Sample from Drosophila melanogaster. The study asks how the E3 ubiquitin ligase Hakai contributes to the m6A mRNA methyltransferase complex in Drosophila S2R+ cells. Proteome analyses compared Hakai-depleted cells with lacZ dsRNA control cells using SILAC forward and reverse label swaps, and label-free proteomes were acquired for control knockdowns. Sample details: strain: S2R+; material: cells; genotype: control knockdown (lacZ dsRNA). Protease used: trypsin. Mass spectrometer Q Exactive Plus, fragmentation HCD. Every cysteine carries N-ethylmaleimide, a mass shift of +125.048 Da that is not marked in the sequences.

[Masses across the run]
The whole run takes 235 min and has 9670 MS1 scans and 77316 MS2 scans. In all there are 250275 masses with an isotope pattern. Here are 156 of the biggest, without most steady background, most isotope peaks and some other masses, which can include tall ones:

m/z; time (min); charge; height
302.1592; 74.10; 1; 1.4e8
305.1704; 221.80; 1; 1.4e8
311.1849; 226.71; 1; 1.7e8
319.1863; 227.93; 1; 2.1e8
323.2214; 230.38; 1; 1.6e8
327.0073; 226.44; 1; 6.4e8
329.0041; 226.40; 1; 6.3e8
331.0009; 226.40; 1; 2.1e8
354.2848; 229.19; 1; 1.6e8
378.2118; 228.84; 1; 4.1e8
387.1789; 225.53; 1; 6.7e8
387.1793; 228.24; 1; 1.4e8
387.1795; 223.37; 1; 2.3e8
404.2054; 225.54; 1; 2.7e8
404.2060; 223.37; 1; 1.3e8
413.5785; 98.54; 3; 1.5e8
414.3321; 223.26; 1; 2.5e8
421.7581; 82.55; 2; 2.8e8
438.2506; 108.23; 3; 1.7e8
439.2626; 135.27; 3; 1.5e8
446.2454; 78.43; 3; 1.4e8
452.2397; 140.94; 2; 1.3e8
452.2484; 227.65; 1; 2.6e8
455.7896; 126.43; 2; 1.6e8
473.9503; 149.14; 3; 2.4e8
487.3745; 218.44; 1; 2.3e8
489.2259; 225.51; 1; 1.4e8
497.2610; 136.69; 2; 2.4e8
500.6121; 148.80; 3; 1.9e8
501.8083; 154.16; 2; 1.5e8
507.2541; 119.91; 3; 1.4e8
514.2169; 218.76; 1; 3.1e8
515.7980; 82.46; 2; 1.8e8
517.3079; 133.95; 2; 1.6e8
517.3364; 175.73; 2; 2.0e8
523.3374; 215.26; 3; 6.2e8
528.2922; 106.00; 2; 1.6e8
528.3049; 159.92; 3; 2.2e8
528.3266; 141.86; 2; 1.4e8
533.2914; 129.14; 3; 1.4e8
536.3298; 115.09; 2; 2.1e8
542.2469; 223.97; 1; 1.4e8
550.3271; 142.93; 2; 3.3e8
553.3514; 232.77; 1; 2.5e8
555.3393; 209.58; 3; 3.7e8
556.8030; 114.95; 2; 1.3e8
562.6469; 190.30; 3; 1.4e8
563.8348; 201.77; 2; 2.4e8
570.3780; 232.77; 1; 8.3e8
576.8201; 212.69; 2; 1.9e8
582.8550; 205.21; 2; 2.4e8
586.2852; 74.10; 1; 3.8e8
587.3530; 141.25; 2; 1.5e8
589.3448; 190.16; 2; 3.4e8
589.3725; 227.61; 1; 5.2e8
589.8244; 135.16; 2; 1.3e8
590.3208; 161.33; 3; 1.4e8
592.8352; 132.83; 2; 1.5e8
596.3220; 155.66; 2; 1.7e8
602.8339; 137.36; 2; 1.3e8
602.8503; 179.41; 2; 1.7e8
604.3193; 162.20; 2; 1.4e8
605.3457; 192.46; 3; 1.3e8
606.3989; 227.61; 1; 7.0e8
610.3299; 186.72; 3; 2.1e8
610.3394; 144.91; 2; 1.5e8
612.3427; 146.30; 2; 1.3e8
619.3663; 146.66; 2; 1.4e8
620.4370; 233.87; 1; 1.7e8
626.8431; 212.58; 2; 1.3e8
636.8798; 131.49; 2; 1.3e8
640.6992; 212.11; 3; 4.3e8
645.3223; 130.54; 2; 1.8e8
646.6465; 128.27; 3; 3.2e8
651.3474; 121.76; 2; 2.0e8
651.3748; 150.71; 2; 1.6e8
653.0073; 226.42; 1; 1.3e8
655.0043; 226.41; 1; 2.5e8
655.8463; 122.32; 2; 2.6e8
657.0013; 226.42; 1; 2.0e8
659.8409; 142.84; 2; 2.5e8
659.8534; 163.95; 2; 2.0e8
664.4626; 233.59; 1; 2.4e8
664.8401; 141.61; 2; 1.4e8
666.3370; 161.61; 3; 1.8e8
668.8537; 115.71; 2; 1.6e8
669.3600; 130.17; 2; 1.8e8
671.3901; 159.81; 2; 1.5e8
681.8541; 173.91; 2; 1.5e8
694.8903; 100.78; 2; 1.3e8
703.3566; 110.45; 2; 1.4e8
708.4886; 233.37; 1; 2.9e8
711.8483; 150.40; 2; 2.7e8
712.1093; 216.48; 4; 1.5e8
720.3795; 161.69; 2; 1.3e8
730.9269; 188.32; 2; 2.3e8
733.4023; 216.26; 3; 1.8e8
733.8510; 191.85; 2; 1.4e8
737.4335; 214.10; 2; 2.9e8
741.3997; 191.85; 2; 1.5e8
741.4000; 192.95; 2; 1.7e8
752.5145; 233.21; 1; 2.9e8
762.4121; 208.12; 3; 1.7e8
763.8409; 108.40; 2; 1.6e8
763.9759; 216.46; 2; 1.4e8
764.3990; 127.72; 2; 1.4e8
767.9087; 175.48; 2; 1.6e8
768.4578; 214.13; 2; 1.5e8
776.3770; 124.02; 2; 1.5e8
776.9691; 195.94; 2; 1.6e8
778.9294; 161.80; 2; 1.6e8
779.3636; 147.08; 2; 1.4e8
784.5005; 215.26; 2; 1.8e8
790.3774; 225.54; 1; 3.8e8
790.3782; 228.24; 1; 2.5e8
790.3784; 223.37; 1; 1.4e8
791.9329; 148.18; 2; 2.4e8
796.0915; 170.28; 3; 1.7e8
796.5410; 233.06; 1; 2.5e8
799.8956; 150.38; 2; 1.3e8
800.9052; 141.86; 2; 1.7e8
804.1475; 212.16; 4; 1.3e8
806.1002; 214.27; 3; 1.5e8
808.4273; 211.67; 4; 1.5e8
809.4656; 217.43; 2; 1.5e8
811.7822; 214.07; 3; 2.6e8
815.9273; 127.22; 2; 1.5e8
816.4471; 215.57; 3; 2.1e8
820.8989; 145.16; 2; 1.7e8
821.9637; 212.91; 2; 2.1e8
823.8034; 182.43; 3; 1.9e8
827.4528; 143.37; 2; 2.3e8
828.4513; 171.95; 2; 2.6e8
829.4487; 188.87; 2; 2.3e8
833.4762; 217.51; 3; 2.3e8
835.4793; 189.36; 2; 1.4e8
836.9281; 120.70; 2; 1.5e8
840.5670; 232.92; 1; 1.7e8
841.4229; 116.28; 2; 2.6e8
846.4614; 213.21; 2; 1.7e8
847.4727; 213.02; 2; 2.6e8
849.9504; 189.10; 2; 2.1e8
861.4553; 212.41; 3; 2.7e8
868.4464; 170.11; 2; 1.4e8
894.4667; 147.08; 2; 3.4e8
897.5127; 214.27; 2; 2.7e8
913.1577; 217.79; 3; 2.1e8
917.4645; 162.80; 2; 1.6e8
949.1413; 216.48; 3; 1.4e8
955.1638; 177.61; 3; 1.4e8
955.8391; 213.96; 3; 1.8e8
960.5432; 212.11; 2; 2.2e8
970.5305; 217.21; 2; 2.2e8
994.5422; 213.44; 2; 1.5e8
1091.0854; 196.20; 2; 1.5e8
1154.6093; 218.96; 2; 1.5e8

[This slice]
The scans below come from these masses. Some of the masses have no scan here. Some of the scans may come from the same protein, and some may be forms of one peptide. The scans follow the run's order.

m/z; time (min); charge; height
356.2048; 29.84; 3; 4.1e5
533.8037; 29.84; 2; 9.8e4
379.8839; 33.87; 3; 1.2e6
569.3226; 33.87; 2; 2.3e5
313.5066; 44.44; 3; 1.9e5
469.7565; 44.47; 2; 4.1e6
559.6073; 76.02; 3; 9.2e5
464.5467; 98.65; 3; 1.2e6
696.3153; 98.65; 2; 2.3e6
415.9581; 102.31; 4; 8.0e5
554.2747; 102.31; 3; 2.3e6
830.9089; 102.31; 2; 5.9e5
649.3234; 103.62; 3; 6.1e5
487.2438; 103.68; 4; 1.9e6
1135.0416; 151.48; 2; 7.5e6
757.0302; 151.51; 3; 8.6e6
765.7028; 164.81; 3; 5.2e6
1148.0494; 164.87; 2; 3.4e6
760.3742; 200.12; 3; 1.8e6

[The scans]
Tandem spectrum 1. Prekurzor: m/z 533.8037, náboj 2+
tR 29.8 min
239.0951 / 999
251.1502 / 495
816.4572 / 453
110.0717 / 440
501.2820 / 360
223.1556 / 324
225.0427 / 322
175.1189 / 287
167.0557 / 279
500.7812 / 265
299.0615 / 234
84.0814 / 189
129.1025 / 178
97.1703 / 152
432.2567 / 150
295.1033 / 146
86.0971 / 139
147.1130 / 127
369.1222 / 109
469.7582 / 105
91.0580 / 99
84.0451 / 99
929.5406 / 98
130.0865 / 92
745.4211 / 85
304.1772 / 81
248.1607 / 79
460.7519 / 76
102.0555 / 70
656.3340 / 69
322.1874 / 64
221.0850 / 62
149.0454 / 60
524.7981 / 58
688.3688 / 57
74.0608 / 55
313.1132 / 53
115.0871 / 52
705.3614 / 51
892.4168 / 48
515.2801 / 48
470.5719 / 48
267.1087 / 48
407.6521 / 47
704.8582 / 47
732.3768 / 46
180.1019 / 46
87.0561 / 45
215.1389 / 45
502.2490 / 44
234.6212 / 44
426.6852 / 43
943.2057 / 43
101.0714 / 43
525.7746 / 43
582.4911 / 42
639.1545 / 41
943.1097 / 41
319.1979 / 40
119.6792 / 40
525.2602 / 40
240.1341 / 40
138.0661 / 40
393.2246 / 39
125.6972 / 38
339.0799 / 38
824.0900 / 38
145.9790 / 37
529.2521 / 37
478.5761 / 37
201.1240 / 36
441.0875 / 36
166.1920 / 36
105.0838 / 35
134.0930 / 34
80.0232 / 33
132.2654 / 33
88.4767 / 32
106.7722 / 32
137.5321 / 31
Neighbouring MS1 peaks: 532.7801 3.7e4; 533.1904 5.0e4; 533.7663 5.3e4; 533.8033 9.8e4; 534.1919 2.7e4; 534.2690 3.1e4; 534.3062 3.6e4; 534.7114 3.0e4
Potential peptides:
1) HLAALEERK	99%
From: Brahma associated protein 155 kDa (mor, Q9VF03)
Fragment annotation: b2 = 251.15; y7 = 816.46; imm(H) = 110.07; a2 = 223.16; imm(K-NH3) = 84.08; y1-H2O = 129.10; y3 = 432.26; imm(L/I) = 86.10; y1 = 147.11; imm(E-H2O) = 84.05; y8 = 929.54; y1-NH3 = 130.09; y6 = 745.42; b3-H2O = 304.18; b8++ = 460.75; imm(E) = 102.06; b3 = 322.19; prec-H2O++ = 524.80; b4 = 393.22

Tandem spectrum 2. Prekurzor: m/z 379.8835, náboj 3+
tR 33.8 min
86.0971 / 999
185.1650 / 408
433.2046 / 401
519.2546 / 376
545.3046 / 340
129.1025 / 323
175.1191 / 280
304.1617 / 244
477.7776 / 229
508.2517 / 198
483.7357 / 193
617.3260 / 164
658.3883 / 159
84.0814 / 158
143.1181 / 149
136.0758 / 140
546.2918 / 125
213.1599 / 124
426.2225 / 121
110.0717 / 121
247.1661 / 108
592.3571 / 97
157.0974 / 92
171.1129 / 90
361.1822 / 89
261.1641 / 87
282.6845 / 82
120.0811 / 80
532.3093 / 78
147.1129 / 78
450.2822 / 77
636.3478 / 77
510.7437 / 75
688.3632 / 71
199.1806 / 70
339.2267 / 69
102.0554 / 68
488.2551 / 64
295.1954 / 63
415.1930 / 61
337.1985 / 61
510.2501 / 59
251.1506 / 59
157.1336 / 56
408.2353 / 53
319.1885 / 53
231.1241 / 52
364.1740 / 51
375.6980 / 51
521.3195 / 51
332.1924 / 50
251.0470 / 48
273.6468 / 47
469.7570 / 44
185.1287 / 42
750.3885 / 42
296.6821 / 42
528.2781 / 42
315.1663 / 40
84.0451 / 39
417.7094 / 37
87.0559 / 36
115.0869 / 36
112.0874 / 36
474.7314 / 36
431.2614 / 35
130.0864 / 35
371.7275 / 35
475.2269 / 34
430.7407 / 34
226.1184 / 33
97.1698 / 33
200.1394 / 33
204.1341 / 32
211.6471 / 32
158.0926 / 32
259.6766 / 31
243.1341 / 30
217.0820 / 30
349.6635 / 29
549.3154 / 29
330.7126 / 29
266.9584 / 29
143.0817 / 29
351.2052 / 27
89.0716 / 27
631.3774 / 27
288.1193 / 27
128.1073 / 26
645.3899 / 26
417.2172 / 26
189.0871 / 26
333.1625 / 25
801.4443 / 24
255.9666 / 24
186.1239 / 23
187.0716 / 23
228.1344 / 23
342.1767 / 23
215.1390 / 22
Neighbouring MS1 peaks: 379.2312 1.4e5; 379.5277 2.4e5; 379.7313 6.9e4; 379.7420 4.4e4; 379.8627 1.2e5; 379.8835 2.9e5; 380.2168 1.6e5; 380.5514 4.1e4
Potential peptides:
1) AKHLAALEER	99%
From: Brahma associated protein 155 kDa (mor, Q9VF03)
Fragment annotation: imm(L/I) = 86.10; y3 = 433.20; y1 = 175.12; y2 = 304.16; y5 = 617.33; imm(K-NH3) = 84.08; y4 = 546.29; imm(H) = 110.07; b6 = 592.36; b5++ = 261.16; b4 = 450.28; y6 = 688.36; imm(E) = 102.06; y3-H2O = 415.19; b3 = 337.20; b3-H2O = 319.19; b5 = 521.32; y4++ = 273.65; y8++ = 469.76; b6++ = 296.68; y4-H2O = 528.28; imm(E-H2O) = 84.05; imm(R-NH3) = 112.09; b2 = 200.14; y1-NH3 = 158.09; y7 = 801.44

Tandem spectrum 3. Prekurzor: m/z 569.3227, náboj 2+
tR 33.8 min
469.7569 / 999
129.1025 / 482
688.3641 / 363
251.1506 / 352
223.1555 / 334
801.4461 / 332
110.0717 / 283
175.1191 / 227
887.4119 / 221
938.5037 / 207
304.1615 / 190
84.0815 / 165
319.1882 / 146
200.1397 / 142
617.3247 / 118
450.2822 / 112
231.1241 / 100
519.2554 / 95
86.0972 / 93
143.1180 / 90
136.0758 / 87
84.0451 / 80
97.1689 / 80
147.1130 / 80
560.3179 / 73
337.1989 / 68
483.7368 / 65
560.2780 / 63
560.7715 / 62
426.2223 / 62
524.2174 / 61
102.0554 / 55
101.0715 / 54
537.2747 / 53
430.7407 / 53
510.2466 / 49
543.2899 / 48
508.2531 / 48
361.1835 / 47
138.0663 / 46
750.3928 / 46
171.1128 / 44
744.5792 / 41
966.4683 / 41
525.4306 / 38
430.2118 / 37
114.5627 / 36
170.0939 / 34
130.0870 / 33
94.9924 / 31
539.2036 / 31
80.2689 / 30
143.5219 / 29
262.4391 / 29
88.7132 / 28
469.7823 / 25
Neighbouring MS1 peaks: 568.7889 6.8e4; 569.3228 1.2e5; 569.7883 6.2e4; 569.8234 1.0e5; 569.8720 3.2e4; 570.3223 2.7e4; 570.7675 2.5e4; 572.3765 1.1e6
Same neutral mass as scan 2, at another charge and at about the same time. Recurring here: that scan's b3, b4, y1, y2, y5, y6, y7 and y8++.
Potential peptides:
1) AKHLAALEER	99%
From: Brahma associated protein 155 kDa (mor, Q9VF03)
Fragment annotation: y8++ = 469.76; y6 = 688.36; HL internal = 251.15; HL-CO internal = 223.16; y7 = 801.45; imm(H) = 110.07; y1 = 175.12; y8 = 938.50; y2 = 304.16; imm(K-NH3) = 84.08; b3-H2O = 319.19; b2 = 200.14; y5 = 617.32; b4 = 450.28; imm(L/I) = 86.10; imm(E-H2O) = 84.05; prec-H2O++ = 560.32; b3 = 337.20; imm(E) = 102.06

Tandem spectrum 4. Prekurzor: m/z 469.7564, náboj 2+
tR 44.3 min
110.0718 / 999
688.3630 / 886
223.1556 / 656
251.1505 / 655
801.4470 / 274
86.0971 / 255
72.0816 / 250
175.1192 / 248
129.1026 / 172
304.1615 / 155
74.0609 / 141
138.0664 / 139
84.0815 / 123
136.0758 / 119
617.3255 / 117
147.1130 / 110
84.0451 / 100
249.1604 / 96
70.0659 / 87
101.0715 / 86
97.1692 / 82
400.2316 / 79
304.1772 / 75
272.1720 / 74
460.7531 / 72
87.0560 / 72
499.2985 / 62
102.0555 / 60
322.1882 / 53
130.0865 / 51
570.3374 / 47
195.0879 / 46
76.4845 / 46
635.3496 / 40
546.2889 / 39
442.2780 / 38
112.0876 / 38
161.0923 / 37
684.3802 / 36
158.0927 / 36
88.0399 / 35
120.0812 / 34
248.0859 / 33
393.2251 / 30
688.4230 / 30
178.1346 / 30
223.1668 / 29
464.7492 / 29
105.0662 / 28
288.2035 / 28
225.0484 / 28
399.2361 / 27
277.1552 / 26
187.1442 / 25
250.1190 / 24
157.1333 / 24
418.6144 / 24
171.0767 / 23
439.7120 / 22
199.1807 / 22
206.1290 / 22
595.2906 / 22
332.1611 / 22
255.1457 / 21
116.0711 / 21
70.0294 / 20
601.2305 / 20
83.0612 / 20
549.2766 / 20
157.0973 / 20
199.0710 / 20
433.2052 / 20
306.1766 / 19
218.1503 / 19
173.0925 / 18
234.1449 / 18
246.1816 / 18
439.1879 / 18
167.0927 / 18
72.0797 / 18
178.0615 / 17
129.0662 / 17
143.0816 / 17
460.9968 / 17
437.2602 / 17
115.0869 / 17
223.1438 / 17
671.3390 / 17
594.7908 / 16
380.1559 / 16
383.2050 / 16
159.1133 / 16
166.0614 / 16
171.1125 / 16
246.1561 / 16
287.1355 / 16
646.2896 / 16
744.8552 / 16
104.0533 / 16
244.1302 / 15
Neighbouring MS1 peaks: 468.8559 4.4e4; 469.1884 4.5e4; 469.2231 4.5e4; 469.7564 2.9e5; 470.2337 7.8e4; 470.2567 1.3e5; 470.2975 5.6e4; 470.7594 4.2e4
Relative to scan 1, this peptide measures about 128.09 Da lighter. The peaks in common include scan 1's b2, b3 and b4. Moved by the same mass: that scan's y3 to 304.16 (y2 here), y6 to 617.33 (y5 here), y7 to 688.36 (y6 here), y8 to 801.45 (y7 here).
Potential peptides:
1) HLAALEER	99%
From: Brahma associated protein 155 kDa (mor, Q9VF03)
Fragment annotation: imm(H) = 110.07; y6 = 688.36; a2 = 223.16; b2 = 251.15; y7 = 801.45; imm(L/I) = 86.10; y1 = 175.12; y2 = 304.16; y5 = 617.33; imm(E-H2O) = 84.05; b3-H2O = 304.18; prec-H2O++ = 460.75; imm(E) = 102.06; b3 = 322.19; b6 = 635.35; y4 = 546.29; imm(R-NH3) = 112.09; y1-NH3 = 158.09; b4 = 393.23; y3 = 433.21; AA internal = 143.08; AA-CO internal = 115.09; y6-NH3 = 671.34; y2-NH3 = 287.14

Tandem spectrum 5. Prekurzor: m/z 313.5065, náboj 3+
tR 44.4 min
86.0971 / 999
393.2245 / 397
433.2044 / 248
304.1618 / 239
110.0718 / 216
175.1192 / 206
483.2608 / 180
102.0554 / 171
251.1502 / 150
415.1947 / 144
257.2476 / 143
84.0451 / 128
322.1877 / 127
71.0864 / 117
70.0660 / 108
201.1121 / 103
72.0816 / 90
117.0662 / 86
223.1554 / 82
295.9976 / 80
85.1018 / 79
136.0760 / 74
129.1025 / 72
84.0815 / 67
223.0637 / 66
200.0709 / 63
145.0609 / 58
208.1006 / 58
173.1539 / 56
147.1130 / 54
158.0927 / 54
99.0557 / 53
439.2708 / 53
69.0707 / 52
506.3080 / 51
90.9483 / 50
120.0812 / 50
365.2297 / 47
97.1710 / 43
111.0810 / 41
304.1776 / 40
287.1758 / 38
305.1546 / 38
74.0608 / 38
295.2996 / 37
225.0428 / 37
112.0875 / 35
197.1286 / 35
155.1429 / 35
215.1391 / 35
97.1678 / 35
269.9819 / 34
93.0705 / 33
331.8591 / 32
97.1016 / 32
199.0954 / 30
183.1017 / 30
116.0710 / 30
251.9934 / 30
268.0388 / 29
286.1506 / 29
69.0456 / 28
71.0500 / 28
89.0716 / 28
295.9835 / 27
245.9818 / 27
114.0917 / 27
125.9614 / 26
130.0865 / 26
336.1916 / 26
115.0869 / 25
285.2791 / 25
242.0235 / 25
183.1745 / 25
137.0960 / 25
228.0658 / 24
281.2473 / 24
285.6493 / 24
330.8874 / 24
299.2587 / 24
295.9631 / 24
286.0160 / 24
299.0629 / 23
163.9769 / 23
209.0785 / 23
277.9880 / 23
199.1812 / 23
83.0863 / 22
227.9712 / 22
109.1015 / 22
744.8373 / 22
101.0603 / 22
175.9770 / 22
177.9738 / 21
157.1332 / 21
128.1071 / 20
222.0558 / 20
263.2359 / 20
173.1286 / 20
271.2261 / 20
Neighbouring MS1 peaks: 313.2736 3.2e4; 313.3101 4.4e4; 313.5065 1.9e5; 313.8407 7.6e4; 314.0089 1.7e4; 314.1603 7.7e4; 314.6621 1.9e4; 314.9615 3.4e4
Same neutral mass as scan 4, in a different charge state and at about the same time. Recurring here: scan 4's b2, b3, b4, y1, y2 and y3.
Potential peptides:
1) HLAALEER	99%
From: Brahma associated protein 155 kDa (mor, Q9VF03)
Fragment annotation: imm(L/I) = 86.10; b4 = 393.22; y3 = 433.20; y2 = 304.16; imm(H) = 110.07; y1 = 175.12; imm(E) = 102.06; b2 = 251.15; y3-H2O = 415.19; imm(E-H2O) = 84.05; b3 = 322.19; a2 = 223.16; y3-H2O++ = 208.10; y1-NH3 = 158.09; b5 = 506.31; a4 = 365.23; b3-H2O = 304.18; imm(R-NH3) = 112.09; y2-H2O = 286.15

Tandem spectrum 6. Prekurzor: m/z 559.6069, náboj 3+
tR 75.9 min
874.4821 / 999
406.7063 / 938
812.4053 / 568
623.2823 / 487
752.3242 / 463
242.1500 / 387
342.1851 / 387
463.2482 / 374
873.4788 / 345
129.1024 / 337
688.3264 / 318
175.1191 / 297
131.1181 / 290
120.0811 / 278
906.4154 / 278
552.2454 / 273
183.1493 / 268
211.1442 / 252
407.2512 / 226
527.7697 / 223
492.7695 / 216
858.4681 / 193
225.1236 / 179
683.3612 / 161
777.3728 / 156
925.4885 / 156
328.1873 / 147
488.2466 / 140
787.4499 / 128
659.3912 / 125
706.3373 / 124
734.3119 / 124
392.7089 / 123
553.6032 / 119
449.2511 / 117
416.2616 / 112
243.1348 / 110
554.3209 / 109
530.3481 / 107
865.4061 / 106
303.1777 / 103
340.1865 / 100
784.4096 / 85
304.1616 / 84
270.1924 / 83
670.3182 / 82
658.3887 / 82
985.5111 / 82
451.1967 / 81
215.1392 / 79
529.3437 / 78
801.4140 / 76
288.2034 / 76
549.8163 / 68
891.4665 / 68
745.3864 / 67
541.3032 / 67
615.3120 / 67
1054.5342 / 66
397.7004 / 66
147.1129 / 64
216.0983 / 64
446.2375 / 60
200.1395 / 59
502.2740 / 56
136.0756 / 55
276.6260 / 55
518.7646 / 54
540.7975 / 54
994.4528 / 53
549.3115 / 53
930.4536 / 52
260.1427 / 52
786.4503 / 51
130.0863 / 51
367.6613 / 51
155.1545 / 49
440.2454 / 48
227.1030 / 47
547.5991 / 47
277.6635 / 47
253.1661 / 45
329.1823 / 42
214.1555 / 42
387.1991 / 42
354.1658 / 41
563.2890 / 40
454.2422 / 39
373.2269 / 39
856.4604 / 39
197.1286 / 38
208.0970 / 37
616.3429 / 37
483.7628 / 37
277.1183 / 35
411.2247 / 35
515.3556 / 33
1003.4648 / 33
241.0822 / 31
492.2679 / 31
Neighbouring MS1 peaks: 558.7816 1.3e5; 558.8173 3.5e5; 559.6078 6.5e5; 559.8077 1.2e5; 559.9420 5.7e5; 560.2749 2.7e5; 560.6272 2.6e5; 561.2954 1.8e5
Potential peptides:
1) LRHFEELEATM[Oxidation]ER	99%
From: Brahma associated protein 155 kDa (mor, Q9VF03)
Fragment annotation: b6++ = 406.71; b6 = 812.41; y5 = 623.28; y6 = 752.32; b5++ = 342.19; b7++ = 463.25; y6-CH4SO = 688.33; y1 = 175.12; imm(F) = 120.08; y4 = 552.25; b3 = 407.25; b8++ = 527.77; EL-H2O internal = 225.12; b5 = 683.36; b7 = 925.49; y4-CH4SO = 488.25; y6-H2O = 734.31; prec-H2O+++ = 553.60; EL internal = 243.13; b4 = 554.32; y7 = 865.41; a6 = 784.41; y2 = 304.16; b2 = 270.19; y3 = 451.20; EL-CO internal = 215.14; y7-CH4SO = 801.41; b8 = 1054.53; b6-H2O++ = 397.70; y4++ = 276.63; b8-H2O++ = 518.76; y8 = 994.45; y8-CH4SO = 930.45; y6-H2O++ = 367.66; b4++ = 277.66; b2-NH3 = 253.17; y3-CH4SO = 387.20; b9++ = 563.29; b7-H2O++ = 454.24; FE internal = 277.12

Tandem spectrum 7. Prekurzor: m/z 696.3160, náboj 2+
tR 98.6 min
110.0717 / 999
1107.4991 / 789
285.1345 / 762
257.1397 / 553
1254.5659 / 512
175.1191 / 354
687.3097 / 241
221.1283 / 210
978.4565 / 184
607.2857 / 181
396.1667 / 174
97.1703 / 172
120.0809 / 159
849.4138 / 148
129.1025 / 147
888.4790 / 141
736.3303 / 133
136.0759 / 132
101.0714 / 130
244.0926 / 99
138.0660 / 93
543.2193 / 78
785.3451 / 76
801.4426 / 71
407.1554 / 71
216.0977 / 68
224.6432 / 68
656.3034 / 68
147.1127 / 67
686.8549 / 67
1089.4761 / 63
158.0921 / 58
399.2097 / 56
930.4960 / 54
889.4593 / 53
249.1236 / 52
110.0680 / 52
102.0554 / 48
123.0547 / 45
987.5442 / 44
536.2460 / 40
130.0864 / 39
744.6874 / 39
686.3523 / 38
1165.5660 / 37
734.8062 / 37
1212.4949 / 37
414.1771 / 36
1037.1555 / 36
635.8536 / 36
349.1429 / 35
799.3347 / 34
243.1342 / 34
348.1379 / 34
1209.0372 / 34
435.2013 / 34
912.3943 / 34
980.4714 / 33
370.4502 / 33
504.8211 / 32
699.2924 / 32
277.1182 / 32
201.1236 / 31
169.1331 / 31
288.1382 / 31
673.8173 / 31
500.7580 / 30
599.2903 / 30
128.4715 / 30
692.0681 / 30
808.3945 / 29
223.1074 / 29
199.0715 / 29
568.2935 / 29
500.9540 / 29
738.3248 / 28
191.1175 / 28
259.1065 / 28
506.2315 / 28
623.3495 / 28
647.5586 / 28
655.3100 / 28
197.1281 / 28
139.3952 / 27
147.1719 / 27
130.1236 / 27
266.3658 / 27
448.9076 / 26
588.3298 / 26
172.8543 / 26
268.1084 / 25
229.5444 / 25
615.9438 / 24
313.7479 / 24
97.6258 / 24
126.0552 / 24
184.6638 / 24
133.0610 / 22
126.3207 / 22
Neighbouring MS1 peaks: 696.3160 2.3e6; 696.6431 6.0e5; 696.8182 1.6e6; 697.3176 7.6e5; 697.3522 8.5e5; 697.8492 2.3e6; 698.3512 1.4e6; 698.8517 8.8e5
Potential peptides:
1) HFEELEATMER	99%
From: Brahma associated protein 155 kDa (mor, Q9VF03)
Fragment annotation: imm(H) = 110.07; y9 = 1107.50; b2 = 285.13; a2 = 257.14; y10 = 1254.57; y1 = 175.12; prec-H2O++ = 687.31; y8 = 978.46; y5 = 607.29; b3-H2O = 396.17; imm(F) = 120.08; y7 = 849.41; y6 = 736.33; b4 = 543.22; b6 = 785.35; b5 = 656.30; y1-NH3 = 158.09; FE-CO internal = 249.12; imm(E) = 102.06; y4 = 536.25; b3 = 414.18; EL internal = 243.13; y3 = 435.20; FE internal = 277.12; FE-H2O internal = 259.11

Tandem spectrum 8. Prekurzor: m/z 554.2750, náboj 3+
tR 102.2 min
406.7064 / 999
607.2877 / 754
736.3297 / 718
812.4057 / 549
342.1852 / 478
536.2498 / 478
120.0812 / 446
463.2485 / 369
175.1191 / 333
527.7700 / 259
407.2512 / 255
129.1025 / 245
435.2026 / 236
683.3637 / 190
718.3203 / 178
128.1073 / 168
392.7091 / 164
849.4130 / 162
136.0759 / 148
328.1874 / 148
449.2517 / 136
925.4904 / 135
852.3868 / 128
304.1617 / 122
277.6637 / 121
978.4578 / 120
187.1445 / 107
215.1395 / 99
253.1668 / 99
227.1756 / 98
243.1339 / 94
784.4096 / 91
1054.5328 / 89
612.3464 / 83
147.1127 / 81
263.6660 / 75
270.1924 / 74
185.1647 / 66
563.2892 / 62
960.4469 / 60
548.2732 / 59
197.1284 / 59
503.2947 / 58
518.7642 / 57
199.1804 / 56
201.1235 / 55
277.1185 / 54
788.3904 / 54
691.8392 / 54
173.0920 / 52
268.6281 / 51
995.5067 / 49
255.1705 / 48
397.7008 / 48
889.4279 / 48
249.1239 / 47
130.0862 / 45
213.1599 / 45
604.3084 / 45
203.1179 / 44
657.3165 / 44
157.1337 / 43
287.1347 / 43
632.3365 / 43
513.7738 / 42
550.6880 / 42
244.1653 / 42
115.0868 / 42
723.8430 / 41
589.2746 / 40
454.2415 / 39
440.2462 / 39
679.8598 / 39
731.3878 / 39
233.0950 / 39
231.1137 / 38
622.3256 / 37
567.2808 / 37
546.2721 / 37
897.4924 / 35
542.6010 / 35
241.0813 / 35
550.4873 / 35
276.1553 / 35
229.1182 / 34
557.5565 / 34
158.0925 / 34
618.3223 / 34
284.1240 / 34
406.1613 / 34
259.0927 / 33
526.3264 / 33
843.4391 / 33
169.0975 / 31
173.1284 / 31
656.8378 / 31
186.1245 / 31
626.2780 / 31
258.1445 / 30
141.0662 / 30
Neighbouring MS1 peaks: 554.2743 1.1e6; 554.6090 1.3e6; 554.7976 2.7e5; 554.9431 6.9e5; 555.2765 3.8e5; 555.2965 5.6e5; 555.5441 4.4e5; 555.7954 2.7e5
Compared with scan 6, this peptide measures about 16.00 Da lighter. The peaks in common include scan 6's b6++, b7, b7++, b8, b8++, b9++, y1 and y2. Moved by the same mass, divided by the ion's charge: that scan's y3 to 435.20, y4 to 536.25, y4++ to 268.63, y5 to 607.29, y6 to 736.33.
Potential peptides:
1) LRHFEELEATMER	99%
From: Brahma associated protein 155 kDa (mor, Q9VF03)
Fragment annotation: b6++ = 406.71; y5 = 607.29; y6 = 736.33; b6 = 812.41; b5++ = 342.19; y4 = 536.25; imm(F) = 120.08; b7++ = 463.25; y1 = 175.12; b8++ = 527.77; b3 = 407.25; y3 = 435.20; b5 = 683.36; y6-H2O = 718.32; y7 = 849.41; b7 = 925.49; y2 = 304.16; b4++ = 277.66; y8 = 978.46; EL-CO internal = 215.14; b2-NH3 = 253.17; EL internal = 243.13; a6 = 784.41; b8 = 1054.53; b2 = 270.19; b9++ = 563.29; y8-H2O = 960.45; prec-H2O+++ = 548.27; b8-H2O++ = 518.76; FE internal = 277.12; AT internal = 173.09; y4++ = 268.63; b6-H2O++ = 397.70; FE-CO internal = 249.12; y2-NH3 = 287.13; y5-H2O = 589.27; b7-H2O++ = 454.24; TM internal = 233.10; a7 = 897.49; EE-H2O internal = 241.08; y1-NH3 = 158.09; FEE internal = 406.16; EE internal = 259.09

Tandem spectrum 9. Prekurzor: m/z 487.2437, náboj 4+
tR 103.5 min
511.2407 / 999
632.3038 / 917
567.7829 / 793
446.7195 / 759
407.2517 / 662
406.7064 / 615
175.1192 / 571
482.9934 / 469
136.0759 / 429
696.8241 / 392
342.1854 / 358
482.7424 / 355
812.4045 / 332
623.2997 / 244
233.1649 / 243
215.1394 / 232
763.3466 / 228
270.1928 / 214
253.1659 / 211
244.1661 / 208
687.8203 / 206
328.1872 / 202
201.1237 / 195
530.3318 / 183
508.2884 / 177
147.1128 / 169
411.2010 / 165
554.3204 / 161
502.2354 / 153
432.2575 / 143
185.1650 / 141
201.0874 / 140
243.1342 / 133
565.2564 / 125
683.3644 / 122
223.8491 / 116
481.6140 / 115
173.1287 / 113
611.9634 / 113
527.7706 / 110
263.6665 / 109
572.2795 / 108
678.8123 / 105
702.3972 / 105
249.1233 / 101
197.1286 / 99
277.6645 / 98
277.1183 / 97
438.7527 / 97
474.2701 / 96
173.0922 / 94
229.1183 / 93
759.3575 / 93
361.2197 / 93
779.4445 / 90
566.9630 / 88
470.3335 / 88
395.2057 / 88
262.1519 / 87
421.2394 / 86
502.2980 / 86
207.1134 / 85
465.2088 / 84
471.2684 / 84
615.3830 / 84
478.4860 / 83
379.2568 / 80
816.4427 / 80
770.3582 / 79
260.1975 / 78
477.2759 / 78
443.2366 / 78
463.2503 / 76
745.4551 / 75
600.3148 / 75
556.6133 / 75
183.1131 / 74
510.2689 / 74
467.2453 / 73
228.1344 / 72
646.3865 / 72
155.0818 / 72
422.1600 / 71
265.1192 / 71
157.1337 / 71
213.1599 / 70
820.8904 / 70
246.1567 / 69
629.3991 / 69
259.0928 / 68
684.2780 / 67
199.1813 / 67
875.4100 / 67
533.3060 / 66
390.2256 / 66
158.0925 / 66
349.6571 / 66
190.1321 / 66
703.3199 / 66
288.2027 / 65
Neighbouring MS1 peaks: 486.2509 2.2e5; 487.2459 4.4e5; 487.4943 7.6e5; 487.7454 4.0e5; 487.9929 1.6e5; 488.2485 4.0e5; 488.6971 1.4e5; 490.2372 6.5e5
Compared with scan 8, the neutral mass is about 285.14 Da heavier. Recurring here: that scan's b4++, b5, b5++, b6, b6++, b7++, b8++ and y1. Shifted by that mass, divided by the ion's charge: that scan's y4++ to 411.20 (y6++ here).
Potential peptides:
1) LRHFEELEATMERER	99%
From: Brahma associated protein 155 kDa (mor, Q9VF03)
Fragment annotation: y8++ = 511.24; y10++ = 632.30; y9++ = 567.78; y7++ = 446.72; b3 = 407.25; b6++ = 406.71; y1 = 175.12; prec-NH3++++ = 482.99; y11++ = 696.82; b5++ = 342.19; prec-H2O++++ = 482.74; b6 = 812.40; y10-H2O++ = 623.30; EL-CO internal = 215.14; b2 = 270.19; b2-NH3 = 253.17; y11-H2O++ = 687.82; y6++ = 411.20; b4 = 554.32; y8-H2O++ = 502.24; EA internal = 201.09; EL internal = 243.13; b5 = 683.36; b8++ = 527.77; y4-NH3 = 572.28; FE-CO internal = 249.12; b4++ = 277.66; FE internal = 277.12; AT internal = 173.09; a3 = 379.26; y12++ = 770.36; y3-NH3 = 443.24; b7++ = 463.25; AT-H2O internal = 155.08; EE internal = 259.09; y7-NH3 = 875.41; b3-NH3 = 390.23; y1-NH3 = 158.09; y5-NH3 = 703.32

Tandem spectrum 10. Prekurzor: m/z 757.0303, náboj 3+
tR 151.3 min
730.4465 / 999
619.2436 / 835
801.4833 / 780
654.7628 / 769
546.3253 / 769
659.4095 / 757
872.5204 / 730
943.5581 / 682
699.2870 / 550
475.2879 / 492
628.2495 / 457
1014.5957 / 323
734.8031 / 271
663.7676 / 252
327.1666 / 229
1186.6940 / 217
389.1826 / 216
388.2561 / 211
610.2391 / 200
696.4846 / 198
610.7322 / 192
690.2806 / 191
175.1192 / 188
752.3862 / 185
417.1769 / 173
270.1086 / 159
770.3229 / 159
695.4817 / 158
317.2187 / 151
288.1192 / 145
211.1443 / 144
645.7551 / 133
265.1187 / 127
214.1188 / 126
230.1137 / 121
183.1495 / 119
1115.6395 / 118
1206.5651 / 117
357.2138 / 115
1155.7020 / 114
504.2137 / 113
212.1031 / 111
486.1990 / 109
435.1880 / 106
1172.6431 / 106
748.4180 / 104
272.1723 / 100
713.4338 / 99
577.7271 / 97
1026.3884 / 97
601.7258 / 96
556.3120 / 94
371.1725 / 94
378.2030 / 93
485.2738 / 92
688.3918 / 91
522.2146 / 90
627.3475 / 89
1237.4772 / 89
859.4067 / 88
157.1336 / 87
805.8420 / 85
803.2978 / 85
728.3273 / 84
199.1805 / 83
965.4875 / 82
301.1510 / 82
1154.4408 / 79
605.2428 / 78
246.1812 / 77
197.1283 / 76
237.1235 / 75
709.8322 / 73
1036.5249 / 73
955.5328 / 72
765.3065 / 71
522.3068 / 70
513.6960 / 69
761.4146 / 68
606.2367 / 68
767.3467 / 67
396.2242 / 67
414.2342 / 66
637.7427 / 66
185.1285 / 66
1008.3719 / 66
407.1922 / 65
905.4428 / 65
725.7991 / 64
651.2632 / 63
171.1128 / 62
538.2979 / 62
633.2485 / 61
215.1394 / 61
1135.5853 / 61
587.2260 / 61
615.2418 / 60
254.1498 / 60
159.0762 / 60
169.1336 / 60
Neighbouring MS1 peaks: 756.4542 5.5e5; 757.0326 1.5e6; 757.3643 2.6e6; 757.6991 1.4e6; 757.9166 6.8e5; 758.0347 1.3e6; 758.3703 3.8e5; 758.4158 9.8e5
Potential peptides:
1) EGTFSENNM[Oxidation]QTAAAAALASAAVK	99%
From: Brahma associated protein 155 kDa (mor, Q9VF03)
Fragment annotation: y8 = 730.45; y9 = 801.48; y6 = 546.33; y7 = 659.41; y10 = 872.52; y11 = 943.56; y5 = 475.29; y12 = 1014.60; y4 = 388.26; b4-H2O = 417.18; b3-H2O = 270.11; y3 = 317.22; b3 = 288.12; AAA internal = 214.12; QT internal = 230.11; y13 = 1115.64; y8-NH3++ = 357.21; b5-H2O = 504.21; QT-H2O internal = 212.10; b4 = 435.19; b9 = 1026.39; b5 = 522.21; b11-H2O = 1237.48; AL-CO internal = 157.13; QTA internal = 301.15; b10 = 1154.44; y2 = 246.18; b7 = 765.31; AL internal = 185.13; b9-H2O = 1008.37; a4 = 407.19; b6 = 651.26; AV internal = 171.11; b6-H2O = 633.25; a2 = 159.08

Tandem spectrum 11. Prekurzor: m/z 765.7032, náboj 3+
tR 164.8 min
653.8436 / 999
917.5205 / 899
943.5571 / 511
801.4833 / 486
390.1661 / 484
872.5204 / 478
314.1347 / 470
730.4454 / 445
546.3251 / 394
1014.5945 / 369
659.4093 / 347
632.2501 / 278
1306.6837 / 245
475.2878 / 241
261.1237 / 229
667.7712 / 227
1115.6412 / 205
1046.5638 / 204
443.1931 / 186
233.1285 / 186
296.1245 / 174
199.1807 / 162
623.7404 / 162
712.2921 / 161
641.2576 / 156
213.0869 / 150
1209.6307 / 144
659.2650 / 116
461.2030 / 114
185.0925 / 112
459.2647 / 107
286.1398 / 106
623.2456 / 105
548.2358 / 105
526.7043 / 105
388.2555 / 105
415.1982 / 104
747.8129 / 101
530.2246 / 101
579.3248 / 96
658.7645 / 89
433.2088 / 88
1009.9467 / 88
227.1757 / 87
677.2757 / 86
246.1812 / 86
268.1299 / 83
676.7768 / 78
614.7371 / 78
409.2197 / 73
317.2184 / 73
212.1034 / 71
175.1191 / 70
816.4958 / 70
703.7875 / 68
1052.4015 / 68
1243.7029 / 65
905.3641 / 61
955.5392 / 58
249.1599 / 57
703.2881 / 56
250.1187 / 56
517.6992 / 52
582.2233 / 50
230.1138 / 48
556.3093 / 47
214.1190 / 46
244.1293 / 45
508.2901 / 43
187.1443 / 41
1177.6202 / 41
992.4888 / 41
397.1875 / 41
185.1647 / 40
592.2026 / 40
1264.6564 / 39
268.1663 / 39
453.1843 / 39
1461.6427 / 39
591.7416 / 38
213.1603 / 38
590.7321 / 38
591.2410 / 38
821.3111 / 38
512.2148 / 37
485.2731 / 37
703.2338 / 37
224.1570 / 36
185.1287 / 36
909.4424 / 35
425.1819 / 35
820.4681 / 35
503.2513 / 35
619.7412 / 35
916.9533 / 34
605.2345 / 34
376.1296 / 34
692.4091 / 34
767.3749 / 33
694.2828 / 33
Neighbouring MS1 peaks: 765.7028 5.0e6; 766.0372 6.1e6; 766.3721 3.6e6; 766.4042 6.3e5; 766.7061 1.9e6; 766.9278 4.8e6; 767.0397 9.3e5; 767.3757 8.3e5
Compared with scan 10, this peptide measures about 26.02 Da heavier. Shared peaks include scan 10's y6, y7, y8, y9, y10, y11, y12 and y13. Moved by the same mass: that scan's b3 to 314.13, b4 to 461.20, b5 to 548.24, b6 to 677.28, b9 to 1052.40.
Potential peptides:
1) [Delta:H(2)C(2)]-EGTFSENNM[Oxidation]QTAAAAALASAAVK	85%
From: Brahma associated protein 155 kDa (mor, Q9VF03)
Fragment annotation: y11 = 943.56; y9 = 801.48; y10 = 872.52; b3 = 314.13; y8 = 730.45; y6 = 546.33; y12 = 1014.59; y7 = 659.41; y5 = 475.29; y13 = 1115.64; b4-H2O = 443.19; b3-H2O = 296.12; b2 = 213.09; b6-H2O = 659.27; b4 = 461.20; a2 = 185.09; a3 = 286.14; b5 = 548.24; y4 = 388.26; b5-H2O = 530.22; a4 = 433.21; b6 = 677.28; y2 = 246.18; y3 = 317.22; QT-H2O internal = 212.10; b9 = 1052.40; y14 = 1243.70; b8 = 905.36; QT internal = 230.11; AAA internal = 214.12; TAA internal = 244.13; AL internal = 185.13; y19-NH3++ = 909.44; NNM[Oxidation] internal = 376.13

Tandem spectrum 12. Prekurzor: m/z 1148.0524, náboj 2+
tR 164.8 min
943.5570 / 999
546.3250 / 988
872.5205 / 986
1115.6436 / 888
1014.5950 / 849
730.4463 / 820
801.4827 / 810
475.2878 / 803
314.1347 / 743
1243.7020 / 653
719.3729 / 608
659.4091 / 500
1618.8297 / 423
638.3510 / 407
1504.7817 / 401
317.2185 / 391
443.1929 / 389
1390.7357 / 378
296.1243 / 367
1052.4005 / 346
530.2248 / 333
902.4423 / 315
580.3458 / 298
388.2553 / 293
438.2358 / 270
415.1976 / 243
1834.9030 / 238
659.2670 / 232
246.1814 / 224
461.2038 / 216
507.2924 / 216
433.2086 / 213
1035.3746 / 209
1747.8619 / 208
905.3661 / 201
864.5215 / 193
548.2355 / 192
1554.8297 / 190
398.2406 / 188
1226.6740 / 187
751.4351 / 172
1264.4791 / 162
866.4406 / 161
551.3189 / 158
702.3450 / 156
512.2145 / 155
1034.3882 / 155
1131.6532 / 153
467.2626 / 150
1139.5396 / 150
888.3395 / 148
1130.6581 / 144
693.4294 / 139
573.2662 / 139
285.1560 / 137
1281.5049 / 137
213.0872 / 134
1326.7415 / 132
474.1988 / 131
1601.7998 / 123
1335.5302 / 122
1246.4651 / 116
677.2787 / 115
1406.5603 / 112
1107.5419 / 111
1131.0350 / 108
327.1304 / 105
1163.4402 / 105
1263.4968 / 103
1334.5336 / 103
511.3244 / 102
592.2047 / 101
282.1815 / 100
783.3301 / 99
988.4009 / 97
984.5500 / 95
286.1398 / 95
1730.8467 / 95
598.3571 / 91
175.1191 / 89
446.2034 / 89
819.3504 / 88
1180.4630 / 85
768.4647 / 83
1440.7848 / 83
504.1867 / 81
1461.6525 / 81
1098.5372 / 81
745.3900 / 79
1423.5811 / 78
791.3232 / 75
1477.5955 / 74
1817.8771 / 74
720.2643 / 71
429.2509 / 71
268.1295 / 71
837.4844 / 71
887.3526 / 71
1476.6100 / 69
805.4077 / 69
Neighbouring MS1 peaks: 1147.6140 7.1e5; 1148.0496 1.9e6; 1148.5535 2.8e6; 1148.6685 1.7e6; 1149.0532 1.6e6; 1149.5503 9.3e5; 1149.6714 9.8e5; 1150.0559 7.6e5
The same neutral mass and time as scan 11, whose y7, y8, y9, y10, y11, y12, y13 and y14 recur. So it is probably the same peptide, though this scan can't settle it alone.
Potential peptides: not identified

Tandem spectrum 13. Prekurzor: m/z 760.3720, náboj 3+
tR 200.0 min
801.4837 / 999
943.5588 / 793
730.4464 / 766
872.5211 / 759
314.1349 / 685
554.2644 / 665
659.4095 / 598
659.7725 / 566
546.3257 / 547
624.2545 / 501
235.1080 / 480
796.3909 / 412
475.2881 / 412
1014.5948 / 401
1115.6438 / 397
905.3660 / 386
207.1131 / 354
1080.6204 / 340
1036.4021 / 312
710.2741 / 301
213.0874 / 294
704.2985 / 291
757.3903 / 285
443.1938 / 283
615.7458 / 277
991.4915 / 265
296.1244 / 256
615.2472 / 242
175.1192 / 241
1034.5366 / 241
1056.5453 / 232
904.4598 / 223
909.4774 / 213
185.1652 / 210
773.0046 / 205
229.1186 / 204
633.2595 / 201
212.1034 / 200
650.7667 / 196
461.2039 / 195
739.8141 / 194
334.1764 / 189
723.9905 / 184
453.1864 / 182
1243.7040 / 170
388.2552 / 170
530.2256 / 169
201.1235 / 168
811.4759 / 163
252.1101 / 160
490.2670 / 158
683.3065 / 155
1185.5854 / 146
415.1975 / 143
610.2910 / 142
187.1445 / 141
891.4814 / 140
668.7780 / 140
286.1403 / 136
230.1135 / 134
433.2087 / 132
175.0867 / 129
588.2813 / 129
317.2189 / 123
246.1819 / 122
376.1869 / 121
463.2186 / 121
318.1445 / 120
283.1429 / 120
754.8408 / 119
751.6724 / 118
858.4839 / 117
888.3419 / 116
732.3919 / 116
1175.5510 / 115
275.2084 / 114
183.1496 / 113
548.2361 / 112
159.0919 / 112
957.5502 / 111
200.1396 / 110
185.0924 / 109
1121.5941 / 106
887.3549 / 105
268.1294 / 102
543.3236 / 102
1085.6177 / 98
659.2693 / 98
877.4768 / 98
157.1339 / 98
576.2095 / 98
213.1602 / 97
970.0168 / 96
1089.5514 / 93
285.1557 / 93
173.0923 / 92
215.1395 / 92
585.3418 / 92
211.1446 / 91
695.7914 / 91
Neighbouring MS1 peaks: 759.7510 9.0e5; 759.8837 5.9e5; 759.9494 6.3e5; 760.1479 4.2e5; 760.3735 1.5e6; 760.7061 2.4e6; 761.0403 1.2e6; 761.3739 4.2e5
Relative to scan 11, the neutral mass is about 15.99 Da lighter. The peaks in common include scan 11's y7, y8, y9, y10, y11, y12, y13 and y14. Moved by the same mass: scan 11's b9 to 1036.40.
Potential peptides:
1) [Delta:H(2)C(2)]-EGTFSENNMQTAAAAALASAAVK	60%
From: Brahma associated protein 155 kDa (mor, Q9VF03), if the peptide is right
Fragment annotation: y9 = 801.48; y11 = 943.56; y8 = 730.45; y10 = 872.52; b3 = 314.13; y7 = 659.41; y6 = 546.33; FS internal = 235.11; y5 = 475.29; y12 = 1014.59; y13 = 1115.64; b8 = 905.37; FS-CO internal = 207.11; b9 = 1036.40; b2 = 213.09; b4-H2O = 443.19; b3-H2O = 296.12; QT-H2O internal = 212.10; b4 = 461.20; y14 = 1243.70; y4 = 388.26; b5-H2O = 530.23; a3 = 286.14; QT internal = 230.11; a4 = 433.21; y3 = 317.22; y2 = 246.18; b8-NH3 = 888.34; b5 = 548.24; a2 = 185.09; b8-H2O = 887.35; b6-H2O = 659.27; AAAA internal = 285.16; TA internal = 173.09

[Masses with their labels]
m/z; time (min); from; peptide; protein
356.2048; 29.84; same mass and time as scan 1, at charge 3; HLAALEERK; mor
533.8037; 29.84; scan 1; HLAALEERK; mor
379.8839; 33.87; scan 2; AKHLAALEER; mor
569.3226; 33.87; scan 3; AKHLAALEER; mor
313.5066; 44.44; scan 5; HLAALEER; mor
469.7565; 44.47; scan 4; HLAALEER; mor
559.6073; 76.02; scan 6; LRHFEELEATM[Oxidation]ER; mor
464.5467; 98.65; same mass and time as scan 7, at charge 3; HFEELEATMER; mor
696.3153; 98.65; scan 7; HFEELEATMER; mor
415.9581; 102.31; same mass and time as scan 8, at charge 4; LRHFEELEATMER; mor
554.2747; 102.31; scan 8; LRHFEELEATMER; mor
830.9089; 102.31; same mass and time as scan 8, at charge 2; LRHFEELEATMER; mor
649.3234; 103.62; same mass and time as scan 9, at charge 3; LRHFEELEATMERER; mor
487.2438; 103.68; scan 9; LRHFEELEATMERER; mor
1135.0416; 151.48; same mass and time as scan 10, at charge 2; EGTFSENNM[Oxidation]QTAAAAALASAAVK; mor
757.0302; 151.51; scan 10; EGTFSENNM[Oxidation]QTAAAAALASAAVK; mor
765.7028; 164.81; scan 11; [Delta:H(2)C(2)]-EGTFSENNM[Oxidation]QTAAAAALASAAVK; mor
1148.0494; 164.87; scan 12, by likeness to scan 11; [Delta:H(2)C(2)]-EGTFSENNM[Oxidation]QTAAAAALASAAVK; mor
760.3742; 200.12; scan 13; [Delta:H(2)C(2)]-EGTFSENNMQTAAAAALASAAVK (uncertain); mor, if the peptide is right

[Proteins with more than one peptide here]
- Scans 1, 2, 3, 4, 5, 6, 7, 8, 9, 10 and 11: 7 peptides of Brahma associated protein 155 kDa (mor, Q9VF03). These scans cover residues 938-971 and 991-1005 of its 1209 residues. Scan 13 may belong here too.